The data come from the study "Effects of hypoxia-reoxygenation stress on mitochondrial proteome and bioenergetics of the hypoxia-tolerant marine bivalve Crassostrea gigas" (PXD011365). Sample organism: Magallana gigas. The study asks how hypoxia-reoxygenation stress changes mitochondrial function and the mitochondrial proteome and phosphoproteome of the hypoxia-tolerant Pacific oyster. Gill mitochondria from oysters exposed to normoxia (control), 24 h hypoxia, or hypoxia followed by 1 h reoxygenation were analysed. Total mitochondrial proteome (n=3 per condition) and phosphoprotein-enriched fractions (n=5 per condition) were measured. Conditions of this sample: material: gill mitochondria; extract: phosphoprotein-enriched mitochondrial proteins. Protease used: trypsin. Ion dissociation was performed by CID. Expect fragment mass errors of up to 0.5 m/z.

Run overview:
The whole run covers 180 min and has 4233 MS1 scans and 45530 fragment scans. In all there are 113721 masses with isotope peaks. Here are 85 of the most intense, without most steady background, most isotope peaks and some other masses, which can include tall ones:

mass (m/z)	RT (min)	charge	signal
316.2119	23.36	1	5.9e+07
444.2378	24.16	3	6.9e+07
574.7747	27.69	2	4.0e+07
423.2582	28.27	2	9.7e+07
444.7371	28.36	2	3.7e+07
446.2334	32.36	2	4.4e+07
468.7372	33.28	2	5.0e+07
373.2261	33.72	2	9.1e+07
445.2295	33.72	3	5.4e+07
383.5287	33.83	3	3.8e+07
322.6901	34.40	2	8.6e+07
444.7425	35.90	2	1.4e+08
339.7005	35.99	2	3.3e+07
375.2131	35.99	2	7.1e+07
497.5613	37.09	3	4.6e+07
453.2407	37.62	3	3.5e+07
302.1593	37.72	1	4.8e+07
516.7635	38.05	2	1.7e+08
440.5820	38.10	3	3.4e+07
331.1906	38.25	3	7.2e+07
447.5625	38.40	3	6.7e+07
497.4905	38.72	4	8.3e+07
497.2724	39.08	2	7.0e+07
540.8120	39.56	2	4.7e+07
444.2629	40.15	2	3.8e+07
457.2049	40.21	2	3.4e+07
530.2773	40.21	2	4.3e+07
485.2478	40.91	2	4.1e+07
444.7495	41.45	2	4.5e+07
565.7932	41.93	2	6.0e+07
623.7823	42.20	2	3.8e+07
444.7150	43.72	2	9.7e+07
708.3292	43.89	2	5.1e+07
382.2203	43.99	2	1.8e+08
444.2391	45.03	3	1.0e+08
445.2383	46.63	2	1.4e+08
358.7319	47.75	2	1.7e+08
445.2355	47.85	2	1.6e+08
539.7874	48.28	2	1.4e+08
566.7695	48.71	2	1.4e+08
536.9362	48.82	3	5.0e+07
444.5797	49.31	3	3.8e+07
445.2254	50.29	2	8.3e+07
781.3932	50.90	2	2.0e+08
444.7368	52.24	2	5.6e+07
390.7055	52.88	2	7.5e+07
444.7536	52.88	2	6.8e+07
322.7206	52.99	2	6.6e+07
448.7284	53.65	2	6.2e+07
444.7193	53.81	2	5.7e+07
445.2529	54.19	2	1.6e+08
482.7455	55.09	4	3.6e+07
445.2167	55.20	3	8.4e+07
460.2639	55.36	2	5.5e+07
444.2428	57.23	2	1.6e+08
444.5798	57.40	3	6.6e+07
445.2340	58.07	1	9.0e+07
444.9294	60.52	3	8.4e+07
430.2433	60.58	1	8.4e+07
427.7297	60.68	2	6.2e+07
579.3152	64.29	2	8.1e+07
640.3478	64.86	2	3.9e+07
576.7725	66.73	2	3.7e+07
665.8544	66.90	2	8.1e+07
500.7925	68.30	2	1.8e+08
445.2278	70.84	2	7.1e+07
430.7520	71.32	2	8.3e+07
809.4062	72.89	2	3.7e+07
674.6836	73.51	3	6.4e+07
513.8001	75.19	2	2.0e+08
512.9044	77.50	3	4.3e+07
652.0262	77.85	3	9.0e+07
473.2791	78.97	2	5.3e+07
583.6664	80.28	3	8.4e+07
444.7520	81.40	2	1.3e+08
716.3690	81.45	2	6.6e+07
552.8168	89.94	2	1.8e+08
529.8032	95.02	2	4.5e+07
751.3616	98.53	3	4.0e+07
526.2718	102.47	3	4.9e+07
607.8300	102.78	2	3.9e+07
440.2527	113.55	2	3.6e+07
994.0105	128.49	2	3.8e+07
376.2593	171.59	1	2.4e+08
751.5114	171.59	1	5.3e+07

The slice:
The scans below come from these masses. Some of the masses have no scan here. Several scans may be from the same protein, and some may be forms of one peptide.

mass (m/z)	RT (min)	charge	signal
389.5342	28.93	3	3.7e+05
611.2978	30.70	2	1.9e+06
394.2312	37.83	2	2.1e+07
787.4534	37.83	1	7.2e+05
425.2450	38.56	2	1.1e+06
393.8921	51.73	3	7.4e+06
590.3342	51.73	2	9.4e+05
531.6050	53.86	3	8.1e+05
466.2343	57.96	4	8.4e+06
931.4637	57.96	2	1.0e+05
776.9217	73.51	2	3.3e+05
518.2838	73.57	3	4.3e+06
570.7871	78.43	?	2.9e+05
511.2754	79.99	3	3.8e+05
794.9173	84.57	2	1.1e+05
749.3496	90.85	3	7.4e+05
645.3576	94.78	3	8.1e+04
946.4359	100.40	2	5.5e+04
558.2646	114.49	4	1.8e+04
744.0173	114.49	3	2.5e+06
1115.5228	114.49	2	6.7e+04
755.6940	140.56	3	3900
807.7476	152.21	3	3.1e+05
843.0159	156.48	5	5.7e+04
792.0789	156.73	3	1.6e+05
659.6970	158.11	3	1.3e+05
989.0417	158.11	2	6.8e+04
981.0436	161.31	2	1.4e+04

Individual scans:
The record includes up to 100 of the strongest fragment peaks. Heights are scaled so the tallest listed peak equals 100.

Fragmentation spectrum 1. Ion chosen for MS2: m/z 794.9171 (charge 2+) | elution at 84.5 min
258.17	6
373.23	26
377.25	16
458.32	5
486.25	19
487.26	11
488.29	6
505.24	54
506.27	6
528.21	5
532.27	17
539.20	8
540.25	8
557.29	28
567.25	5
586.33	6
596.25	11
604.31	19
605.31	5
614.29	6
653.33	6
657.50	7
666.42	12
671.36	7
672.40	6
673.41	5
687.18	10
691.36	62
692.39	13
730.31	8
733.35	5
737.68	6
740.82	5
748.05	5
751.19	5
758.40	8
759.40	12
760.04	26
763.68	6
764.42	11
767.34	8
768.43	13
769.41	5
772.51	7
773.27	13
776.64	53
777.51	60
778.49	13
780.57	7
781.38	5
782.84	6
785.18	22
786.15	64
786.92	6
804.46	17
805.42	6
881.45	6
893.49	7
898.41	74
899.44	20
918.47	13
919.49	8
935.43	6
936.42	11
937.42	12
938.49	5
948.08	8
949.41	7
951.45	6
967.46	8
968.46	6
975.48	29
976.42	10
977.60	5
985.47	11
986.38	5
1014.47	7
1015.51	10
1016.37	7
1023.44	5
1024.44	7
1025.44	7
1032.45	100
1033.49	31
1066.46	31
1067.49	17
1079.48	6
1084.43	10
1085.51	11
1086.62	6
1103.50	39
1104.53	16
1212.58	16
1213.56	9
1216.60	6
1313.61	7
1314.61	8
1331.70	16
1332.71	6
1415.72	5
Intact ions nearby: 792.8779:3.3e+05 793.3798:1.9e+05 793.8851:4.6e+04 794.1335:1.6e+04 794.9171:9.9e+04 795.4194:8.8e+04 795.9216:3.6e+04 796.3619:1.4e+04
Annotation:
  377.25 y3
  505.24 y4
  604.31 y5
  691.36 y6
  804.46 y7
  918.47 y8
  975.48 y9
  1032.45 y10
  1103.50 y11
  1216.60 y12
  1331.70 y13
  666.42 y13^2+
  373.23 b3
  486.25 b4
  557.29 b5
  614.29 b6
  671.36 b7
  898.41 b9
  985.47 b10
  1084.43 b11
  1212.58 b12
  1014.47 y10-18
  1015.51 y10-17
  1085.51 y11-18
  1314.61 y13-17
  539.20 b5-18
  596.25 b6-18
  653.33 b7-18
  767.34 b8-18
  881.45 b9-17
  967.46 b10-18
  1066.46 b11-18
  458.32 a4
  786.15 precursor-18^2+
  506.27 y4 isotope
  605.31 y5 isotope
  692.39 y6 isotope
  805.42 y7 isotope
  899.44 b9 isotope
  919.49 y8 isotope
  976.42 y9 isotope
  986.38 b10 isotope
  1016.37 y10-17 isotope
  1033.49 y10 isotope
  1104.53 y11 isotope
  1213.56 b12 isotope
  1332.71 y13 isotope
Hits: {"[Carbamidomethyl]-SIDLAGGNLSVQTTR": "tentative, 60%"}
Protein: Cytochrome b-c1 complex subunit 2, mitochondrial (A0A8W8MH45, Magallana gigas), if the peptide is right

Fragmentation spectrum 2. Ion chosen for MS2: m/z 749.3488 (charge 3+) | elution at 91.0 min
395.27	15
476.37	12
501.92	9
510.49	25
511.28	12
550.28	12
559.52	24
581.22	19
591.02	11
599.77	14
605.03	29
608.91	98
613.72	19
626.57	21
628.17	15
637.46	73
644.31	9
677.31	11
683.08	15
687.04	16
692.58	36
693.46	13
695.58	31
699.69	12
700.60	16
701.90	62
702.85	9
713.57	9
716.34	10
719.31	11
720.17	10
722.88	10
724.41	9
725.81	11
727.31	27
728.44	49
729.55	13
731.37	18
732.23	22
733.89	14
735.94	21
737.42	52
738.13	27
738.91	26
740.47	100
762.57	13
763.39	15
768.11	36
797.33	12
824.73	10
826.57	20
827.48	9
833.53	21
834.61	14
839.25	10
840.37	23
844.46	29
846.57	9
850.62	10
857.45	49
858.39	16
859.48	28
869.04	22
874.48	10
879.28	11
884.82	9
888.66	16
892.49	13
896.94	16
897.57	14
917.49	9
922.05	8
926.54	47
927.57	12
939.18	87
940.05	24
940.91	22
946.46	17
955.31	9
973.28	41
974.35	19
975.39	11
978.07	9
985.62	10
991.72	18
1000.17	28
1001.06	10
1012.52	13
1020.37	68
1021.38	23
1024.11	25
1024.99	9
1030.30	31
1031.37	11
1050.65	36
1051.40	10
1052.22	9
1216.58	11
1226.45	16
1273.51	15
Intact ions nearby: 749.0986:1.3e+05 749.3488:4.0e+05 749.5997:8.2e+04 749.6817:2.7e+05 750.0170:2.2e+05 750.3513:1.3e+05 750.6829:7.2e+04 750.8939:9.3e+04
Annotation:
  395.27 y3
  581.22 y5
  728.44 y6
  857.45 y7
  1020.37 y8
  1216.58 y10
  608.91 y10^2+
  1273.51 y11
  637.46 y11^2+
  701.90 y12^2+
  644.31 b5
  844.46 b7
  973.28 b8
  695.58 b12^2+
  833.53 b14^2+
  869.04 b15^2+
  926.54 b16^2+
  1000.17 b17^2+
  1050.65 b18^2+
  729.55 y6 isotope
  858.39 y7 isotope
  974.35 b8 isotope
  1021.38 y8 isotope
Hits: {"EHTIYTVEGPVYEM[Oxidation]ADFTK": "confident, 99%"}
Protein: Cytochrome b-c1 complex subunit 2, mitochondrial (A0A8W8MH45, Magallana gigas)

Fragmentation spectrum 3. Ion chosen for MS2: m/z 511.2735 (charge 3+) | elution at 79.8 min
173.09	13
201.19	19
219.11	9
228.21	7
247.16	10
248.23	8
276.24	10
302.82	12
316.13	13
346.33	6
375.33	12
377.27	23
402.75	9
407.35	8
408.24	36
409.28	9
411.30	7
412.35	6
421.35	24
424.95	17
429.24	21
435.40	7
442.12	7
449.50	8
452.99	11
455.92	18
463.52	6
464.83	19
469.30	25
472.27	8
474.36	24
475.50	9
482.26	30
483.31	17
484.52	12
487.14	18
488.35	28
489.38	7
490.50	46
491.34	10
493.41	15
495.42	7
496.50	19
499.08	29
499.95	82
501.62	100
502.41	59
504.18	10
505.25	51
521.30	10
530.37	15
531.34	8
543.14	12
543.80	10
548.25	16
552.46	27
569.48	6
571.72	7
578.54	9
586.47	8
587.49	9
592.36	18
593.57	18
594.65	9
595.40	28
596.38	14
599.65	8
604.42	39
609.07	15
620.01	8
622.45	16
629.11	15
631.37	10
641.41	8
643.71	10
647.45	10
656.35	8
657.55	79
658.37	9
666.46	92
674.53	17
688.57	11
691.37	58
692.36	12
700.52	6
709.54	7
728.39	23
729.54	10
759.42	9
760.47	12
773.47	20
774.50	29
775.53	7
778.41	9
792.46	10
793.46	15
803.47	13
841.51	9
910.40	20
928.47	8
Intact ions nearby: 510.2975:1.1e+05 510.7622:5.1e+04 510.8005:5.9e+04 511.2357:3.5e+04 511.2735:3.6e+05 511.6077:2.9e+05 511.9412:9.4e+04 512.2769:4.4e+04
Annotation:
  276.24 y2
  377.27 y3
  505.25 y4
  604.42 y5
  691.37 y6
  346.33 y6^2+
  402.75 y7^2+
  552.46 y11^2+
  609.07 y12^2+
  666.46 y13^2+
  201.19 b2
  316.13 b3
  429.24 b4
  728.39 b8
  841.51 b9
  421.35 b9^2+
  928.47 b10
  464.83 b10^2+
  578.54 b12^2+
  629.11 b13^2+
  657.55 y13-18^2+
  411.30 b4-18
  482.26 b5-18
  569.48 b12-18^2+
  620.01 b13-18^2+
  472.27 a5
  488.35 y9^2+ or y4-17
  692.36 y6 isotope
  729.54 b8 isotope
Hits: {"SIDLAGGNLSVQTTR": "confident, 99%"}
Protein: Cytochrome b-c1 complex subunit 2, mitochondrial (A0A8W8MH45, Magallana gigas)

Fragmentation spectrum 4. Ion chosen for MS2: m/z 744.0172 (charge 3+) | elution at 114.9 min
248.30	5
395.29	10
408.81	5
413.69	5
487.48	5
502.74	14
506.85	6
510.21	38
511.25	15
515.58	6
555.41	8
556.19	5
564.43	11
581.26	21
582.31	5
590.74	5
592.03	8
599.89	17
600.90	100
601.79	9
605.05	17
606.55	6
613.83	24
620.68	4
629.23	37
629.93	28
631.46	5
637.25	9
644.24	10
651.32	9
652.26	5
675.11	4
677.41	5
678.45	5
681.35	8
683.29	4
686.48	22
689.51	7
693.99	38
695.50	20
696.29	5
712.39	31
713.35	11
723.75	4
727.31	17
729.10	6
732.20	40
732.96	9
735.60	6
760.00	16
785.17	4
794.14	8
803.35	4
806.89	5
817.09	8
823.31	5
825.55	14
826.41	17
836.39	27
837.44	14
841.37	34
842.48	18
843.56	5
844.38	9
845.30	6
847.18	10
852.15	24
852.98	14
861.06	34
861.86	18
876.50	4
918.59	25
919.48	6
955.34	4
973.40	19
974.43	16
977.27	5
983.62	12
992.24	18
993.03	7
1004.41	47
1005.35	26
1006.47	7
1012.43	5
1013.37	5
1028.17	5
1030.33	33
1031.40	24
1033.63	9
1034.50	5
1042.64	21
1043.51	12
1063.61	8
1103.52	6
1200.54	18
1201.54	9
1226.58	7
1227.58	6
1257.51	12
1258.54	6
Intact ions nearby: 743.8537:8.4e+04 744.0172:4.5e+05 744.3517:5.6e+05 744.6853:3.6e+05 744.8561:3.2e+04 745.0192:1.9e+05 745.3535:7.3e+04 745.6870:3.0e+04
Against scan 2, the neutral mass is about 15.99 Da lighter. Shared peaks include that scan's b5, b7, b8, b12^2+, y3 and y5. Moved by the same mass, divided by the ion's charge: that scan's b14^2+ to 825.55, b15^2+ to 861.06, b16^2+ to 918.59, b17^2+ to 992.24, y6 to 712.39.
Annotation:
  395.29 y3
  510.21 y4
  581.26 y5
  712.39 y6
  841.37 y7
  1004.41 y8
  502.74 y8^2+
  1103.52 y9
  1200.54 y10
  600.90 y10^2+
  1257.51 y11
  629.23 y11^2+
  693.99 y12^2+
  644.24 b5
  844.38 b7
  973.40 b8
  1030.33 b9
  564.43 b10^2+
  1226.58 b11
  613.83 b11^2+
  695.50 b12^2+
  760.00 b13^2+
  825.55 b14^2+
  861.06 b15^2+
  918.59 b16^2+
  992.24 b17^2+
  823.31 y7-18
  727.31 b6-18
  826.41 b7-18
  1012.43 b9-18
  686.48 b12-18^2+
  1033.63 b18-18^2+
  511.25 y4 isotope
  582.31 y5 isotope
  713.35 y6 isotope
  842.48 y7 isotope
  845.30 b7 isotope
  1005.35 y8 isotope
  1031.40 b9 isotope
  1201.54 y10 isotope
  1227.58 b11 isotope
  1258.54 y11 isotope
Hits: {"EHTIYTVEGPVYEMADFTK": "confident, 99%"}
Protein: Cytochrome b-c1 complex subunit 2, mitochondrial (A0A8W8MH45, Magallana gigas)

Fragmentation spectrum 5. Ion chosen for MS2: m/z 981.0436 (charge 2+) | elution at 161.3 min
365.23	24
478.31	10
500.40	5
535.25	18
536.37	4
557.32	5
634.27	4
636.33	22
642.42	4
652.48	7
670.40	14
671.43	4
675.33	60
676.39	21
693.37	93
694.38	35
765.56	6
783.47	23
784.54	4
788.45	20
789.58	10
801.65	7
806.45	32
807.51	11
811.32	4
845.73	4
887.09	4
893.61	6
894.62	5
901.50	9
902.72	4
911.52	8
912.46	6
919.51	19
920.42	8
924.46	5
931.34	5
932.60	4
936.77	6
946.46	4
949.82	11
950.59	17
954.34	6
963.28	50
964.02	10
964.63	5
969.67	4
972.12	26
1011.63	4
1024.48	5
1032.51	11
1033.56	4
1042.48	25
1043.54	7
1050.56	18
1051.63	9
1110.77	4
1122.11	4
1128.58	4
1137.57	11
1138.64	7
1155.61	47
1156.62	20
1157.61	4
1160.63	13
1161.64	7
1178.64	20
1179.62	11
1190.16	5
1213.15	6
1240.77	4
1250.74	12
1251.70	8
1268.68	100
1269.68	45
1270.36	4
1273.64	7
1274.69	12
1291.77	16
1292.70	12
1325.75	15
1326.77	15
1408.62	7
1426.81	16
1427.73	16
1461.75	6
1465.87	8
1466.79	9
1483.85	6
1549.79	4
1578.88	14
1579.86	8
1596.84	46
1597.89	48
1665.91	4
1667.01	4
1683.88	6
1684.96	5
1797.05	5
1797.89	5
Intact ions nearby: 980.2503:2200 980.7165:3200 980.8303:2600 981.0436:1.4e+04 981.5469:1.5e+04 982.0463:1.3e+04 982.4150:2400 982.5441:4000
Annotation:
  365.23 y3
  478.31 y4
  535.25 y5
  636.33 y6
  693.37 y7
  806.45 y8
  919.51 y9
  1050.56 y10
  1178.64 y11
  1291.77 y12
  1461.75 y14
  500.40 b5
  557.32 b6
  670.40 b7
  783.47 b8
  911.52 b9
  1042.48 b10
  1155.61 b11
  1268.68 b12
  1325.75 b13
  1426.81 b14
  1483.85 b15
  1596.84 b16
  1683.88 b17
  675.33 y7-18
  788.45 y8-18
  901.50 y9-18
  1032.51 y10-18
  1160.63 y11-18
  1273.64 y12-18
  1274.69 y12-17
  652.48 b7-18
  765.56 b8-18
  893.61 b9-18
  1024.48 b10-18
  1137.57 b11-18
  1250.74 b12-18
  1465.87 b15-18
  1466.79 b15-17
  1578.88 b16-18
  1665.91 b17-18
  1797.05 b18-18
  642.42 a7
  1240.77 a12
  972.12 precursor-18^2+
  536.37 y5 isotope
  671.43 b7 isotope
  676.39 y7-18 isotope
  694.38 y7 isotope
  784.54 b8 isotope
  789.58 y8-18 isotope
  807.51 y8 isotope
  912.46 b9 isotope
  920.42 y9 isotope
  1043.54 b10 isotope
  1051.63 y10 isotope
  1156.62 b11 isotope
  1179.62 y11 isotope
  1269.68 b12 isotope
  1292.70 y12 isotope
  1326.77 b13 isotope
  1427.73 b14 isotope
  1597.89 b16 isotope
  1684.96 b17 isotope
Hits: {"DLLASGILQMILGTGISMK": "confident, 99%"}
Protein: Cytochrome b-c1 complex subunit 2, mitochondrial (A0A8W8MH45, Magallana gigas)

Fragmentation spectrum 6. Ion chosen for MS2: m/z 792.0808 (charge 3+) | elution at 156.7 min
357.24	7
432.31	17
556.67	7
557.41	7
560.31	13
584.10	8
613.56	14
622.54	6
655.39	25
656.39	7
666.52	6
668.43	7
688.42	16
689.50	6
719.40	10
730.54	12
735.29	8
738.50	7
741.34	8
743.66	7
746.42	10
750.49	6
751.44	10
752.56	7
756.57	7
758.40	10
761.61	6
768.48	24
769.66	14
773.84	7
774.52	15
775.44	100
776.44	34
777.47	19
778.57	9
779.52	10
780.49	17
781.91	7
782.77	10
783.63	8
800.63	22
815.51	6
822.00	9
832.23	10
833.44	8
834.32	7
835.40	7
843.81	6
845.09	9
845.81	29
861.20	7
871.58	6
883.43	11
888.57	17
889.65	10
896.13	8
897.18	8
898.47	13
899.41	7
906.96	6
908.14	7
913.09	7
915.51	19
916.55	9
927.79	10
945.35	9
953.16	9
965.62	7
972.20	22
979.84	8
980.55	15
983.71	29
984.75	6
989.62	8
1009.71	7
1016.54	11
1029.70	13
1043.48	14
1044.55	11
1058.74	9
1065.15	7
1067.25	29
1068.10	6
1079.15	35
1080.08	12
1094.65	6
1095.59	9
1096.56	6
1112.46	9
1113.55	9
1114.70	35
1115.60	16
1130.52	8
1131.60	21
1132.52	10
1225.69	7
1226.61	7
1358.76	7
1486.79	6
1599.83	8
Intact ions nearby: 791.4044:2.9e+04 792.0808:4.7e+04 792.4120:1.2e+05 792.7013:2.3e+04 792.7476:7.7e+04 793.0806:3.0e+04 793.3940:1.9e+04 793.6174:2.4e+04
Annotation:
  432.31 y4
  560.31 y5
  688.42 y6
  775.44 y7
  888.57 y8
  1016.54 y9
  1131.60 y10
  666.52 y12^2+
  730.54 y13^2+
  896.13 y16^2+
  953.16 y17^2+
  1009.71 y18^2+
  1067.25 y19^2+
  357.24 b3
  655.39 b6
  768.48 b7
  915.51 b8
  1043.48 b9
  1130.52 b10
  622.54 b11^2+
  1358.76 b12
  1486.79 b13
  1599.83 b14
  800.63 b14^2+
  908.14 b16^2+
  972.20 b17^2+
  1029.70 b18^2+
  1079.15 b19^2+
  1114.70 b20^2+
  758.40 y7-17
  871.58 y8-17
  750.49 b7-18
  751.44 b7-17
  898.47 b8-17
  1225.69 b11-18
  613.56 b11-18^2+
  1113.55 y10-18 or b10-17
  656.39 b6 isotope
  689.50 y6 isotope
  769.66 b7 isotope
  776.44 y7 isotope
  889.65 y8 isotope
  899.41 b8-17 isotope
  916.55 b8 isotope
  1044.55 b9 isotope
  1132.52 y10 isotope
Hits: {"[Carbamidomethyl]-ALDLNALFQSIDQISQQDVAK": "tentative, 60%"}
Protein: Cytochrome b-c1 complex subunit 2, mitochondrial (A0A8W8MH45, Magallana gigas), if the peptide is right

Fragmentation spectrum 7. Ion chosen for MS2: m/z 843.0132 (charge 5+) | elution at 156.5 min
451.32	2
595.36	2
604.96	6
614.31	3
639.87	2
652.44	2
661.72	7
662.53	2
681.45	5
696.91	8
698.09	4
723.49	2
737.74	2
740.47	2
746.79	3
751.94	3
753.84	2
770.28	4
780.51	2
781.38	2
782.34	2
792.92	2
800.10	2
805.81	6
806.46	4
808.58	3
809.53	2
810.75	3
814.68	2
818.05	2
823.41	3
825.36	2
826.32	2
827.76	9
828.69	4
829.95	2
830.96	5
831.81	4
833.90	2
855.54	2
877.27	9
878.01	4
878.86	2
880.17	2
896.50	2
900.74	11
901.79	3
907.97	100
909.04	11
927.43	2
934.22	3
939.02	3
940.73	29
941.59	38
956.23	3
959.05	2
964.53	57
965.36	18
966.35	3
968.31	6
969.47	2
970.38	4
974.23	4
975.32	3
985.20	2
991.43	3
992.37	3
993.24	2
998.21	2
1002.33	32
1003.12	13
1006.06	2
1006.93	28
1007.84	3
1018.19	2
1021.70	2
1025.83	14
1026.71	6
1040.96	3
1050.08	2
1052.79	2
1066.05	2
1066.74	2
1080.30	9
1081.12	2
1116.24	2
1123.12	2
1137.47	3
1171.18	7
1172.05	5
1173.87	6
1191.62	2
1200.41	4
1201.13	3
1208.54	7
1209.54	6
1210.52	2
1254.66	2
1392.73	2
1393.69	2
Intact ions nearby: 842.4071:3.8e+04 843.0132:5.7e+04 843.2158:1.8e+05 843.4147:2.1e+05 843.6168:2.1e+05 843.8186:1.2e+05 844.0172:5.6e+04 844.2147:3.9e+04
Annotation:
  827.76 y14^2+
  877.27 y15^2+
  940.73 y24^3+
  964.53 y25^3+
  1025.83 y27^3+
  1080.30 y28^3+
  614.31 b5
  974.23 b9
  1137.47 b10
  1208.54 b11
  1002.33 b18^2+
  975.32 b9 isotope
  1209.54 b11 isotope
Hits: {"TSFDYSGSEYAIAVPEREEVDIVDMEDIFKIPHLPAK": "confident, 98%"}
Protein: Cytochrome b-c1 complex subunit 2, mitochondrial (A0A8W8MH45, Magallana gigas)

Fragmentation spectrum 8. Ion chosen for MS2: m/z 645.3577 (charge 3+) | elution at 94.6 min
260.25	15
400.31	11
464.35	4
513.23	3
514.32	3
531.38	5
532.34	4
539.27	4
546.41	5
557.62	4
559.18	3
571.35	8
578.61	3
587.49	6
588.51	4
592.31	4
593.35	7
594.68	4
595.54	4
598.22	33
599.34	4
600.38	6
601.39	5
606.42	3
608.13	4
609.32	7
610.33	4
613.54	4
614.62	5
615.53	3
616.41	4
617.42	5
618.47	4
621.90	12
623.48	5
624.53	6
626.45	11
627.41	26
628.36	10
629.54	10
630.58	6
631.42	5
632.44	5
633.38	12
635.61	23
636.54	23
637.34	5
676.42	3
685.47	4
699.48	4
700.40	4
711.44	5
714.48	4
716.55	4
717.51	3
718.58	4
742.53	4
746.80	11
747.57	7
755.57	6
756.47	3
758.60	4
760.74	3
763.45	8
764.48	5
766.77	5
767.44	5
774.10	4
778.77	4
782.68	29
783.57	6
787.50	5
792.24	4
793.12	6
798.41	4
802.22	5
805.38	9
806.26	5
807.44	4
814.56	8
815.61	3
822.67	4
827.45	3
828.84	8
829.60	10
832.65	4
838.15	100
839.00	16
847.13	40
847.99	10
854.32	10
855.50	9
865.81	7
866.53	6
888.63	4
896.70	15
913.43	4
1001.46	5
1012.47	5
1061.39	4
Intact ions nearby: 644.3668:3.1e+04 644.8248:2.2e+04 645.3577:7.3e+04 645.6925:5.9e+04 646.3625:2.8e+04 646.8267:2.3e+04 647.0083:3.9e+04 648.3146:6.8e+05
Annotation:
  260.25 y2
  676.42 y6
  805.38 y7
  746.80 y13^2+
  782.68 y14^2+
  847.13 y15^2+
  896.70 y16^2+
  598.22 y16^3+
  621.90 y17^3+
  513.23 b6
  627.41 b7
  854.32 b9
  1001.46 b10
  838.15 b16^2+
  628.36 b7 isotope
  806.26 y7 isotope
Hits: {"AAVEAANKVFKETLSDIK": "confident, 99%"}
Protein: Cytochrome b-c1 complex subunit 2, mitochondrial (A0A8W8MH45, Magallana gigas)

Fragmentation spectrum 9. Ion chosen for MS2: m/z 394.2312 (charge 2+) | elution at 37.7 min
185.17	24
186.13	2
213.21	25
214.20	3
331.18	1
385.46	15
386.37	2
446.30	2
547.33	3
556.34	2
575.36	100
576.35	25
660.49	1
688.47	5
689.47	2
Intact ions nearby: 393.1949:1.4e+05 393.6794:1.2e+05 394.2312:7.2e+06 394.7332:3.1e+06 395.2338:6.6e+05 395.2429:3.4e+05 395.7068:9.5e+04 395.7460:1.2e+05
Annotation:
  575.36 y5
  688.47 y6
  213.21 b2
  185.17 a2
  385.46 precursor-18^2+
  576.35 y5 isotope
  689.47 y6 isotope
Hits: {"VIEDLAK": "fairly confident, 90%", "VIELEGK": "doubtful, 5%"}
More than one peptide fits the precursor and some of the fragments.
Protein: Cytochrome b-c1 complex subunit 2, mitochondrial (A0A8W8MH45, Magallana gigas)

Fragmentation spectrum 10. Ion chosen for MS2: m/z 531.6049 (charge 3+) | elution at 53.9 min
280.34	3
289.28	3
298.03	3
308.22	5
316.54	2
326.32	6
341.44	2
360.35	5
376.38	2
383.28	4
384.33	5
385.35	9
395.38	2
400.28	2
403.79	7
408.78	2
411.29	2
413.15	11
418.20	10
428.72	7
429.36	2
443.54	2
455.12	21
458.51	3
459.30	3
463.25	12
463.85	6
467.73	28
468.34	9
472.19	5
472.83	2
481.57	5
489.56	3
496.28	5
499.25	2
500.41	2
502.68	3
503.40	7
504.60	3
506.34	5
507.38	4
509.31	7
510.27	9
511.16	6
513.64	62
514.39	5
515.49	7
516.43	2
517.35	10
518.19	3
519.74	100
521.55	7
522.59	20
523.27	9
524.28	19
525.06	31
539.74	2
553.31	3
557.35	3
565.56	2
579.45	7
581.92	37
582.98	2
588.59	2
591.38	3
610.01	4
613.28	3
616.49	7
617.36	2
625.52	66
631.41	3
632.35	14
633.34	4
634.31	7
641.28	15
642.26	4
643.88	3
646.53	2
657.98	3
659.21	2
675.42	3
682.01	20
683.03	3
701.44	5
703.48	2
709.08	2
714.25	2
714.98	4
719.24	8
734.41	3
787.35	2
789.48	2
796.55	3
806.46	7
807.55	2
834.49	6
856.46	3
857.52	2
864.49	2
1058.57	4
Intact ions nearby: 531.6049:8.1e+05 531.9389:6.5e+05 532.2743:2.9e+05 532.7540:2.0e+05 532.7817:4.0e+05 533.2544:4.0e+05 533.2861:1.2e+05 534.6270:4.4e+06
Annotation:
  289.28 y3
  418.20 y4
  517.35 y5
  632.35 y6
  806.46 y8
  467.73 y9^2+
  524.28 y10^2+
  581.92 y11^2+
  625.52 y12^2+
  682.01 y13^2+
  455.12 y13^3+
  787.35 b7
  413.15 b4-18
  641.28 b6-18
  385.35 b7-18^2+
  518.19 y5 isotope
  633.34 y6 isotope
  642.26 b6-18 isotope
  807.55 y8 isotope
Hits: {"ETLSDIKSSDVEAAK": "confident, 99%"}
Protein: Cytochrome b-c1 complex subunit 2, mitochondrial (A0A8W8MH45, Magallana gigas)

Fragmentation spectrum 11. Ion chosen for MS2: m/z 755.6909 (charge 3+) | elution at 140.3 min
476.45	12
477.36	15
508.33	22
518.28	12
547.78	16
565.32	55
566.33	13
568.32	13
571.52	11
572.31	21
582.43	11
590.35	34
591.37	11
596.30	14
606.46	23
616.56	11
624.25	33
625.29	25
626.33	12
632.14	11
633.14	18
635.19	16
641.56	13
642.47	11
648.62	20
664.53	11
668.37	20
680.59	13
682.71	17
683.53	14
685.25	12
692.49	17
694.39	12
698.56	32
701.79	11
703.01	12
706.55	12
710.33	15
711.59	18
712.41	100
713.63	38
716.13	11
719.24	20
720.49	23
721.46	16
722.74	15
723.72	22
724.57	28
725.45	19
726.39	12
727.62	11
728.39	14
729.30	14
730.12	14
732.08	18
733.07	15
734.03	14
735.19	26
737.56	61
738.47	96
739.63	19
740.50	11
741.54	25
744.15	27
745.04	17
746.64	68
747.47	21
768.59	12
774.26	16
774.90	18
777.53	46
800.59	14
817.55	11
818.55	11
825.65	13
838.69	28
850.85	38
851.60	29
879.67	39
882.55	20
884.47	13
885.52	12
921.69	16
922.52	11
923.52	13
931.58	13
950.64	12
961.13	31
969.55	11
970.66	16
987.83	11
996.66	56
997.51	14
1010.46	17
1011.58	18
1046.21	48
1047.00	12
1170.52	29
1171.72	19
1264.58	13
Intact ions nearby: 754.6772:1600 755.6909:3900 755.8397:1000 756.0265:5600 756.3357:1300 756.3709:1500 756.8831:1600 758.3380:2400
Annotation:
  508.33 y4
  565.32 y5
  712.41 y6
  825.65 y7
  882.55 y8
  969.55 y9
  838.69 y15^2+
  923.52 y17^2+
  590.35 b6
  817.55 b8
  931.58 b9
  547.78 b10^2+
  692.49 b13^2+
  777.53 b15^2+
  850.85 b16^2+
  879.67 b17^2+
  961.13 b18^2+
  996.66 b19^2+
  1046.21 b20^2+
  572.31 b6-18
  566.33 y5 isotope
Hits: {"C[Carbamidomethyl]SATGININYSDSGLFGYAVR": "confident, 99%"}
Protein: Cytochrome b-c1 complex subunit 2, mitochondrial (A0A8W8MH45, Magallana gigas)

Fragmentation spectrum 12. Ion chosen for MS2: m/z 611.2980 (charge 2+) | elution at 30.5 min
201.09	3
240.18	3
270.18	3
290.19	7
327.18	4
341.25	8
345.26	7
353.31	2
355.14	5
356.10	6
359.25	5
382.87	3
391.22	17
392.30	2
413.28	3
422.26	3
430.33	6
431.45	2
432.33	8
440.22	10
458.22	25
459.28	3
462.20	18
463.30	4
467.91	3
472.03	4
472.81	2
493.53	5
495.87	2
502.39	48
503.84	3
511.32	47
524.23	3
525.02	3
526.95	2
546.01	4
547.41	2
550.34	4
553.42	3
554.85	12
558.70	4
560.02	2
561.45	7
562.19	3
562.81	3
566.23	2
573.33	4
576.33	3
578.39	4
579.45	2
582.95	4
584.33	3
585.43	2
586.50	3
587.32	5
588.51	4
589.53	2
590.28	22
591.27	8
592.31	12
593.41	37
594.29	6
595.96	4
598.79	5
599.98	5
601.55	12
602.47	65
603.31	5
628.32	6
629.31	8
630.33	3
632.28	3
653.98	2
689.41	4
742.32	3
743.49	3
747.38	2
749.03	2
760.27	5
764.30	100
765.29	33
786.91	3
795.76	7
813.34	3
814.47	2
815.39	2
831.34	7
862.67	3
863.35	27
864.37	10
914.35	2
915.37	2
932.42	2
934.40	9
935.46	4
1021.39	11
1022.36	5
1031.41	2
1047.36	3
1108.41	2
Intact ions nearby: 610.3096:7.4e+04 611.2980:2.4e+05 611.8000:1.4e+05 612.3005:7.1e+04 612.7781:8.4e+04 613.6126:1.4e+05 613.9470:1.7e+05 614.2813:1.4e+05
Annotation:
  290.19 y2
  391.22 y3
  462.20 y4
  590.28 y5
  764.30 y6
  863.35 y7
  432.33 y7^2+
  934.40 y8
  1021.39 y9
  511.32 y9^2+
  1108.41 y10
  554.85 y10^2+
  201.09 b2
  359.25 b4
  458.22 b5
  632.28 b6
  760.27 b7
  831.34 b8
  932.42 b9
  1047.36 b10
  502.39 y9-18^2+
  270.18 b3-18
  440.22 b5-18
  742.32 b7-18
  813.34 b8-18
  914.35 b9-18
  602.47 precursor-18^2+
  392.30 y3 isotope
  459.28 b5 isotope
  463.30 y4 isotope
  591.27 y5 isotope
  765.29 y6 isotope
  864.37 y7 isotope
  935.46 y8 isotope
  1022.36 y9 isotope
Hits: {"LSSAVC[Propionamide]QATDR": "fairly confident, 90%"}
Protein: Cytochrome b-c1 complex subunit 2, mitochondrial (A0A8W8MH45, Magallana gigas)

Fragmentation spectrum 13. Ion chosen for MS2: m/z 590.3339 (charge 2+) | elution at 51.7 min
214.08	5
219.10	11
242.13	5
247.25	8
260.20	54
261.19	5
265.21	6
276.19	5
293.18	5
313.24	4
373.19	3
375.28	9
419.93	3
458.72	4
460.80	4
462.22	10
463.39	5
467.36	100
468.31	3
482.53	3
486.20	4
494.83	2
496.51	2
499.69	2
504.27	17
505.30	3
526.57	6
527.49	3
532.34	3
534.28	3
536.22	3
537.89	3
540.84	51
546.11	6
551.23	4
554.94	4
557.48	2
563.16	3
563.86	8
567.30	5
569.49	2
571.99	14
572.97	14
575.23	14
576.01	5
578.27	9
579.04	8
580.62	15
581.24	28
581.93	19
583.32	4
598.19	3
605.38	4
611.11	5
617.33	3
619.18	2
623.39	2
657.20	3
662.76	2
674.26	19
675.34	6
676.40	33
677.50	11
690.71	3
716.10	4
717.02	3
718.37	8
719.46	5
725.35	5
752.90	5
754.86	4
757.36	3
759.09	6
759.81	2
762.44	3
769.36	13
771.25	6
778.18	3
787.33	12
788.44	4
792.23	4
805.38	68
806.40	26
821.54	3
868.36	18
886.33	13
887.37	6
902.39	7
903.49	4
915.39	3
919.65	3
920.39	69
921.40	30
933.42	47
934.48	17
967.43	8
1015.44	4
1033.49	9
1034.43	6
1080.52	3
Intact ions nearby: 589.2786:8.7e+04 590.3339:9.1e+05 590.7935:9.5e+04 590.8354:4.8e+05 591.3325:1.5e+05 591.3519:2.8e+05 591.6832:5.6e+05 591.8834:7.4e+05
Against scan 8, this peptide measures about 754.40 Da lighter. Recurring here: that scan's y2, y6 and y7. Shifted by that mass: that scan's b10 to 247.25 (b2 here).
Annotation:
  260.20 y2
  462.22 y4
  575.23 y5
  676.40 y6
  805.38 y7
  933.42 y8
  467.36 y8^2+
  1080.52 y9
  540.84 y9^2+
  247.25 b2
  504.27 b4
  605.38 b5
  718.37 b6
  920.39 b8
  1033.49 b9
  242.13 y2-18
  486.20 b4-18
  902.39 b8-18
  1015.44 b9-18
  219.10 a2
  375.28 b3 or y3
  787.33 y7-18 or b7-18
  581.24 precursor-18^2+
  505.30 b4 isotope
  677.50 y6 isotope
  806.40 y7 isotope
  921.40 b8 isotope
  934.48 y8 isotope
  1034.43 b9 isotope
Hits: {"VFKETLSDIK": "confident, 99%"}
Protein: Cytochrome b-c1 complex subunit 2, mitochondrial (A0A8W8MH45, Magallana gigas)

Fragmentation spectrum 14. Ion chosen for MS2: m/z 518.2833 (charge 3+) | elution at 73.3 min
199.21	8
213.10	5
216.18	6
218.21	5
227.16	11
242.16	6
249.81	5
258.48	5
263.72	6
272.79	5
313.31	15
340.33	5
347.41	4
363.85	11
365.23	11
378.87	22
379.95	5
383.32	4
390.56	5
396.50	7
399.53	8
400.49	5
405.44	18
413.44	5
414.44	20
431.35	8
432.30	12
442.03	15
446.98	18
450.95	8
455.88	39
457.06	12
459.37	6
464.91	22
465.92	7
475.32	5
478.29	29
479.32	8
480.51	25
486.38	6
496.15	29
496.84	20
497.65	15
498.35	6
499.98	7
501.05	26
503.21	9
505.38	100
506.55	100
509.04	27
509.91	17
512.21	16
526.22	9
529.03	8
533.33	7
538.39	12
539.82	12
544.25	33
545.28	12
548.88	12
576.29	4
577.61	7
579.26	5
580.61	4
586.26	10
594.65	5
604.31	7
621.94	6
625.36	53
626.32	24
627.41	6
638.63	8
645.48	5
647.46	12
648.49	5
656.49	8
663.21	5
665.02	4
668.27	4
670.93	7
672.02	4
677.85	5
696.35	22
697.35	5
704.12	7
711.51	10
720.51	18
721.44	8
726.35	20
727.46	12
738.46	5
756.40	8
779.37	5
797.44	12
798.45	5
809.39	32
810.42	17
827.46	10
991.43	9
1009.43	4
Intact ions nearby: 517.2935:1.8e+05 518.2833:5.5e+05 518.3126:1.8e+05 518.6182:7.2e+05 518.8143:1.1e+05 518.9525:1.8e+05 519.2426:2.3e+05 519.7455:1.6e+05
Annotation:
  218.21 y2
  365.23 y3
  478.29 y4
  625.36 y5
  313.31 y5^2+
  726.35 y6
  363.85 y6^2+
  797.44 y7
  399.53 y7^2+
  1009.43 y9
  505.38 y9^2+
  548.88 y10^2+
  656.49 y12^2+
  720.51 y13^2+
  242.16 b2
  544.25 b5
  756.40 b7
  378.87 b7^2+
  827.46 b8
  414.44 b8^2+
  464.91 b9^2+
  538.39 b10^2+
  668.27 b12^2+
  526.22 b5-18
  809.39 b8-18
  455.88 b9-18^2+
  479.32 y4 isotope
  545.28 b5 isotope
  626.32 y5 isotope
  727.46 y6 isotope
  798.45 y7 isotope
  810.42 b8-18 isotope
Hits: {"IKNTSPDATFIFAK": "confident, 99%"}
Protein: Cytochrome b-c1 complex subunit 2, mitochondrial (A0A8W8MH45, Magallana gigas)

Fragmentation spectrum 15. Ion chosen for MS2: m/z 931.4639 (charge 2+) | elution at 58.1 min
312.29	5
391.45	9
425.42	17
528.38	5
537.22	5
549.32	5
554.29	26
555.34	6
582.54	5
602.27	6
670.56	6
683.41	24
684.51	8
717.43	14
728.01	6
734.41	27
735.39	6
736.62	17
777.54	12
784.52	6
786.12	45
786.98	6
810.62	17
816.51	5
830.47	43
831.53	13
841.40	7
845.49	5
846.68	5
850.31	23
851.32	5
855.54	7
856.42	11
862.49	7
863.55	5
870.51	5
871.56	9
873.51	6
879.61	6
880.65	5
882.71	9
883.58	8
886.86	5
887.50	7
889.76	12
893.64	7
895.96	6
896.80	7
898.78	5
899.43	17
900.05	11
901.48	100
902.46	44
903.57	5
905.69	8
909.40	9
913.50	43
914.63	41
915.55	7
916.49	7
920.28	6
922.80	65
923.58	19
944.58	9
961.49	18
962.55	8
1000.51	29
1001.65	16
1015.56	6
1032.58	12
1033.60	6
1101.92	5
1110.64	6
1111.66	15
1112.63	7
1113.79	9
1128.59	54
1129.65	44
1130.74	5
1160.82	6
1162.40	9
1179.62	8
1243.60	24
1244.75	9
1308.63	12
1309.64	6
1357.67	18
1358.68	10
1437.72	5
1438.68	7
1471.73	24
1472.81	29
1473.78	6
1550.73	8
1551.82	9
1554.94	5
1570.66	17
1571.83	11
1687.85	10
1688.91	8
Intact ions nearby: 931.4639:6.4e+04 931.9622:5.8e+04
Annotation:
  312.29 y2
  425.42 y3
  554.29 y4
  683.41 y5
  830.47 y6
  901.48 y7
  1000.51 y8
  1128.59 y9
  1243.60 y10
  1357.67 y11
  1471.73 y12
  736.62 y12^2+
  1570.66 y13
  786.12 y13^2+
  734.41 b6
  862.49 b7
  961.49 b8
  1032.58 b9
  1179.62 b10
  1308.63 b11
  1437.72 b12
  1550.73 b13
  1687.85 b14
  537.22 y4-17
  1110.64 y9-18
  1111.66 y9-17
  602.27 b5-17
  717.43 b6-17
  845.49 b7-17
  1015.56 b9-17
  922.80 precursor-18^2+
  555.34 y4 isotope
  684.51 y5 isotope
  735.39 b6 isotope
  831.53 y6 isotope
  902.46 y7 isotope
  962.55 b8 isotope
  1001.65 y8 isotope
  1033.60 b9 isotope
  1112.63 y9-17 isotope
  1129.65 y9 isotope
  1244.75 y10 isotope
  1309.64 b11 isotope
  1358.68 y11 isotope
  1551.82 b13 isotope
  1571.83 y13 isotope
  1688.91 b14 isotope
Hits: {"YKVNNDQVAFEELHR": "confident, 99%"}
Protein: Cytochrome b-c1 complex subunit 2, mitochondrial (A0A8W8MH45, Magallana gigas)

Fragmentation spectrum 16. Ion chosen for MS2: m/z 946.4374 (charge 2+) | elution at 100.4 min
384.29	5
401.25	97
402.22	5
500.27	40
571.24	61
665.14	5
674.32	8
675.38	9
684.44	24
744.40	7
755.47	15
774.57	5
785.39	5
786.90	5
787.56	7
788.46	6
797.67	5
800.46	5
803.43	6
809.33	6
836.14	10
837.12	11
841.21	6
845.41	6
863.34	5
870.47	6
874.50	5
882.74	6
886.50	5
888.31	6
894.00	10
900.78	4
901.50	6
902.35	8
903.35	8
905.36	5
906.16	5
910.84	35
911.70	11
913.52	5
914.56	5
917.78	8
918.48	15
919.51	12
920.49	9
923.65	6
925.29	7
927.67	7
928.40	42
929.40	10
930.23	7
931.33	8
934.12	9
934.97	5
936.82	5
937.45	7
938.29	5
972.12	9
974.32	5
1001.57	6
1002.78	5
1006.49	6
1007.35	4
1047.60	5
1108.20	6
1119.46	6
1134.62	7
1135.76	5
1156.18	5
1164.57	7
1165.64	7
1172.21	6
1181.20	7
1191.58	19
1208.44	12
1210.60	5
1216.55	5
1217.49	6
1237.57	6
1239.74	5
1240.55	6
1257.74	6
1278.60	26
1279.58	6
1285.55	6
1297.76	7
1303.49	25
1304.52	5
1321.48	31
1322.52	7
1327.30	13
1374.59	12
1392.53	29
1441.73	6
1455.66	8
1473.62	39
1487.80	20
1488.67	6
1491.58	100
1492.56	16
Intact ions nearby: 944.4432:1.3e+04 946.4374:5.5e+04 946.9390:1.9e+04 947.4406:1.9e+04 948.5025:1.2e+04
Annotation:
  401.25 y3
  500.27 y4
  571.24 y5
  684.44 y6
  755.47 y7
  918.48 y8
  1047.60 y9
  1134.62 y10
  1191.58 y11
  1278.60 y12
  1441.73 y13
  845.41 b8
  974.32 b9
  1208.44 b11
  1321.48 b12
  1392.53 b13
  1491.58 b14
  901.50 y8-17
  1119.46 b10-18
  1303.49 b12-18
  1374.59 b13-18
  1473.62 b14-18
  402.22 y3 isotope
  1135.76 y10 isotope
  1279.58 y12 isotope
  1304.52 b12-18 isotope
  1322.52 b12 isotope
  1492.56 b14 isotope
Hits: {"TSFDYSGSEYAIAVPER": "confident, 99%"}
Protein: Cytochrome b-c1 complex subunit 2, mitochondrial (A0A8W8MH45, Magallana gigas)

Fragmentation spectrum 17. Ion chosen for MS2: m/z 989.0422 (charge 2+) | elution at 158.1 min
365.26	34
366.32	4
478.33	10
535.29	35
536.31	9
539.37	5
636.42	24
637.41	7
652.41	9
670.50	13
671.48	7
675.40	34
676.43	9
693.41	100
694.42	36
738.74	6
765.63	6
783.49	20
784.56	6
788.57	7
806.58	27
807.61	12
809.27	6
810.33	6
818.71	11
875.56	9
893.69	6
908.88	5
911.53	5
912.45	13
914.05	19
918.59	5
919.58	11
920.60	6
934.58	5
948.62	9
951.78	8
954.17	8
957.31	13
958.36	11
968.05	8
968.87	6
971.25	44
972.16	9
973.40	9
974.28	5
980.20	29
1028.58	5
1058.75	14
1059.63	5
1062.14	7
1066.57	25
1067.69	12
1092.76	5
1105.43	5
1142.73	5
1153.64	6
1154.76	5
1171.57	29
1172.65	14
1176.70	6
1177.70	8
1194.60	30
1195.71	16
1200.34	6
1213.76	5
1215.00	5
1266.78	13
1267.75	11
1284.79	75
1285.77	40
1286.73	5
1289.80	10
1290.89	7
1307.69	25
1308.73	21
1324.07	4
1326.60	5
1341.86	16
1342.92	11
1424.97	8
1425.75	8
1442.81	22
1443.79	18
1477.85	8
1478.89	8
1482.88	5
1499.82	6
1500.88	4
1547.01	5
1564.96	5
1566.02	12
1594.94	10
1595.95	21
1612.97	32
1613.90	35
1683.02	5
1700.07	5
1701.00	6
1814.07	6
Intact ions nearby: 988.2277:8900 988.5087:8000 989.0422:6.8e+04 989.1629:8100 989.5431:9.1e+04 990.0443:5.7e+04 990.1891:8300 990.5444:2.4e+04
Against scan 5, the neutral mass is about 16.00 Da heavier. Shared peaks include that scan's b9, y3, y4, y5, y6, y7, y8 and y9. Shifted by that mass: that scan's b11 to 1171.57, b12 to 1284.79, b13 to 1341.86, b14 to 1442.81, b15 to 1499.82.
Annotation:
  365.26 y3
  478.33 y4
  535.29 y5
  636.42 y6
  693.41 y7
  806.58 y8
  919.58 y9
  1066.57 y10
  1194.60 y11
  1307.69 y12
  1477.85 y14
  1564.96 y15
  818.71 y16^2+
  670.50 b7
  783.49 b8
  911.53 b9
  1171.57 b11
  1284.79 b12
  1341.86 b13
  1442.81 b14
  1499.82 b15
  1612.97 b16
  1700.07 b17
  675.40 y7-18
  1176.70 y11-18
  1177.70 y11-17
  1289.80 y12-18
  1547.01 y15-18
  539.37 b6-18
  652.41 b7-18
  765.63 b8-18
  893.69 b9-18
  1153.64 b11-18
  1266.78 b12-18
  1424.97 b14-18
  1482.88 b15-17
  1594.94 b16-18
  1595.95 b16-17
  1683.02 b17-17
  1814.07 b18-17
  980.20 precursor-18^2+
  366.32 y3 isotope
  536.31 y5 isotope
  637.41 y6 isotope
  671.48 b7 isotope
  676.43 y7-18 isotope
  694.42 y7 isotope
  784.56 b8 isotope
  807.61 y8 isotope
  920.60 y9 isotope
  1067.69 y10 isotope
  1172.65 b11 isotope
  1195.71 y11 isotope
  1285.77 b12 isotope
  1290.89 y12-18 isotope
  1308.73 y12 isotope
  1342.92 b13 isotope
  1443.79 b14 isotope
  1478.89 y14 isotope
  1500.88 b15 isotope
  1613.90 b16 isotope
  1701.00 b17 isotope
Hits: {"DLLASGILQM[Oxidation]ILGTGISMK": "confident, 99%"}
Protein: Cytochrome b-c1 complex subunit 2, mitochondrial (A0A8W8MH45, Magallana gigas)

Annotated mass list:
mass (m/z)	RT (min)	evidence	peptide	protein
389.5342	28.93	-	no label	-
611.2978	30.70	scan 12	LSSAVC[Propionamide]QATDR	Cytochrome b-c1 complex subunit 2, mitochondrial (A0A8W8MH45)
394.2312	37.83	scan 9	VIEDLAK	Cytochrome b-c1 complex subunit 2, mitochondrial (A0A8W8MH45)
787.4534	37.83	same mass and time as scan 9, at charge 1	VIEDLAK	Cytochrome b-c1 complex subunit 2, mitochondrial (A0A8W8MH45)
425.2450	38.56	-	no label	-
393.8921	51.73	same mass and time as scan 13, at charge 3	VFKETLSDIK	Cytochrome b-c1 complex subunit 2, mitochondrial (A0A8W8MH45)
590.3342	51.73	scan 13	VFKETLSDIK	Cytochrome b-c1 complex subunit 2, mitochondrial (A0A8W8MH45)
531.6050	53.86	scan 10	ETLSDIKSSDVEAAK	Cytochrome b-c1 complex subunit 2, mitochondrial (A0A8W8MH45)
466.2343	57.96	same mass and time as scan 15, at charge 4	YKVNNDQVAFEELHR	Cytochrome b-c1 complex subunit 2, mitochondrial (A0A8W8MH45)
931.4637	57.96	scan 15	YKVNNDQVAFEELHR	Cytochrome b-c1 complex subunit 2, mitochondrial (A0A8W8MH45)
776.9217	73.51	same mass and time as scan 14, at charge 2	IKNTSPDATFIFAK	Cytochrome b-c1 complex subunit 2, mitochondrial (A0A8W8MH45)
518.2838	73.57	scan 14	IKNTSPDATFIFAK	Cytochrome b-c1 complex subunit 2, mitochondrial (A0A8W8MH45)
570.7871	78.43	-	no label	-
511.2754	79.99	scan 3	SIDLAGGNLSVQTTR	Cytochrome b-c1 complex subunit 2, mitochondrial (A0A8W8MH45)
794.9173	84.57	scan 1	[Carbamidomethyl]-SIDLAGGNLSVQTTR (uncertain)	Cytochrome b-c1 complex subunit 2, mitochondrial (A0A8W8MH45), if the peptide is right
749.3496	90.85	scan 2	EHTIYTVEGPVYEM[Oxidation]ADFTK	Cytochrome b-c1 complex subunit 2, mitochondrial (A0A8W8MH45)
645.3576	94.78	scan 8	AAVEAANKVFKETLSDIK	Cytochrome b-c1 complex subunit 2, mitochondrial (A0A8W8MH45)
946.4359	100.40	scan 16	TSFDYSGSEYAIAVPER	Cytochrome b-c1 complex subunit 2, mitochondrial (A0A8W8MH45)
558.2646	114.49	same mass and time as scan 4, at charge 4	EHTIYTVEGPVYEMADFTK	Cytochrome b-c1 complex subunit 2, mitochondrial (A0A8W8MH45)
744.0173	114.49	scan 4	EHTIYTVEGPVYEMADFTK	Cytochrome b-c1 complex subunit 2, mitochondrial (A0A8W8MH45)
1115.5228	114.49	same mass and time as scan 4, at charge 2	EHTIYTVEGPVYEMADFTK	Cytochrome b-c1 complex subunit 2, mitochondrial (A0A8W8MH45)
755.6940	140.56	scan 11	C[Carbamidomethyl]SATGININYSDSGLFGYAVR	Cytochrome b-c1 complex subunit 2, mitochondrial (A0A8W8MH45)
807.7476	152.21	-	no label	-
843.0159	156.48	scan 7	TSFDYSGSEYAIAVPEREEVDIVDMEDIFKIPHLPAK	Cytochrome b-c1 complex subunit 2, mitochondrial (A0A8W8MH45)
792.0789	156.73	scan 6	[Carbamidomethyl]-ALDLNALFQSIDQISQQDVAK (uncertain)	Cytochrome b-c1 complex subunit 2, mitochondrial (A0A8W8MH45), if the peptide is right
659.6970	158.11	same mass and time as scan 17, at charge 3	DLLASGILQM[Oxidation]ILGTGISMK	Cytochrome b-c1 complex subunit 2, mitochondrial (A0A8W8MH45)
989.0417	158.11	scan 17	DLLASGILQM[Oxidation]ILGTGISMK	Cytochrome b-c1 complex subunit 2, mitochondrial (A0A8W8MH45)
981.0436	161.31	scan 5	DLLASGILQMILGTGISMK	Cytochrome b-c1 complex subunit 2, mitochondrial (A0A8W8MH45)

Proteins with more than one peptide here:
- Scans 2, 3, 4, 5, 7, 8, 9, 10, 11, 12, 13, 14, 15, 16 and 17: 13 peptides of Cytochrome b-c1 complex subunit 2, mitochondrial (A0A8W8MH45, Magallana gigas). These scans cover residues 97-130, 153-174, 253-289, 297-310, 320-338, 348-358, 360-380 and 388-413 of its 484 residues. Scans 1 and 6 may belong here too.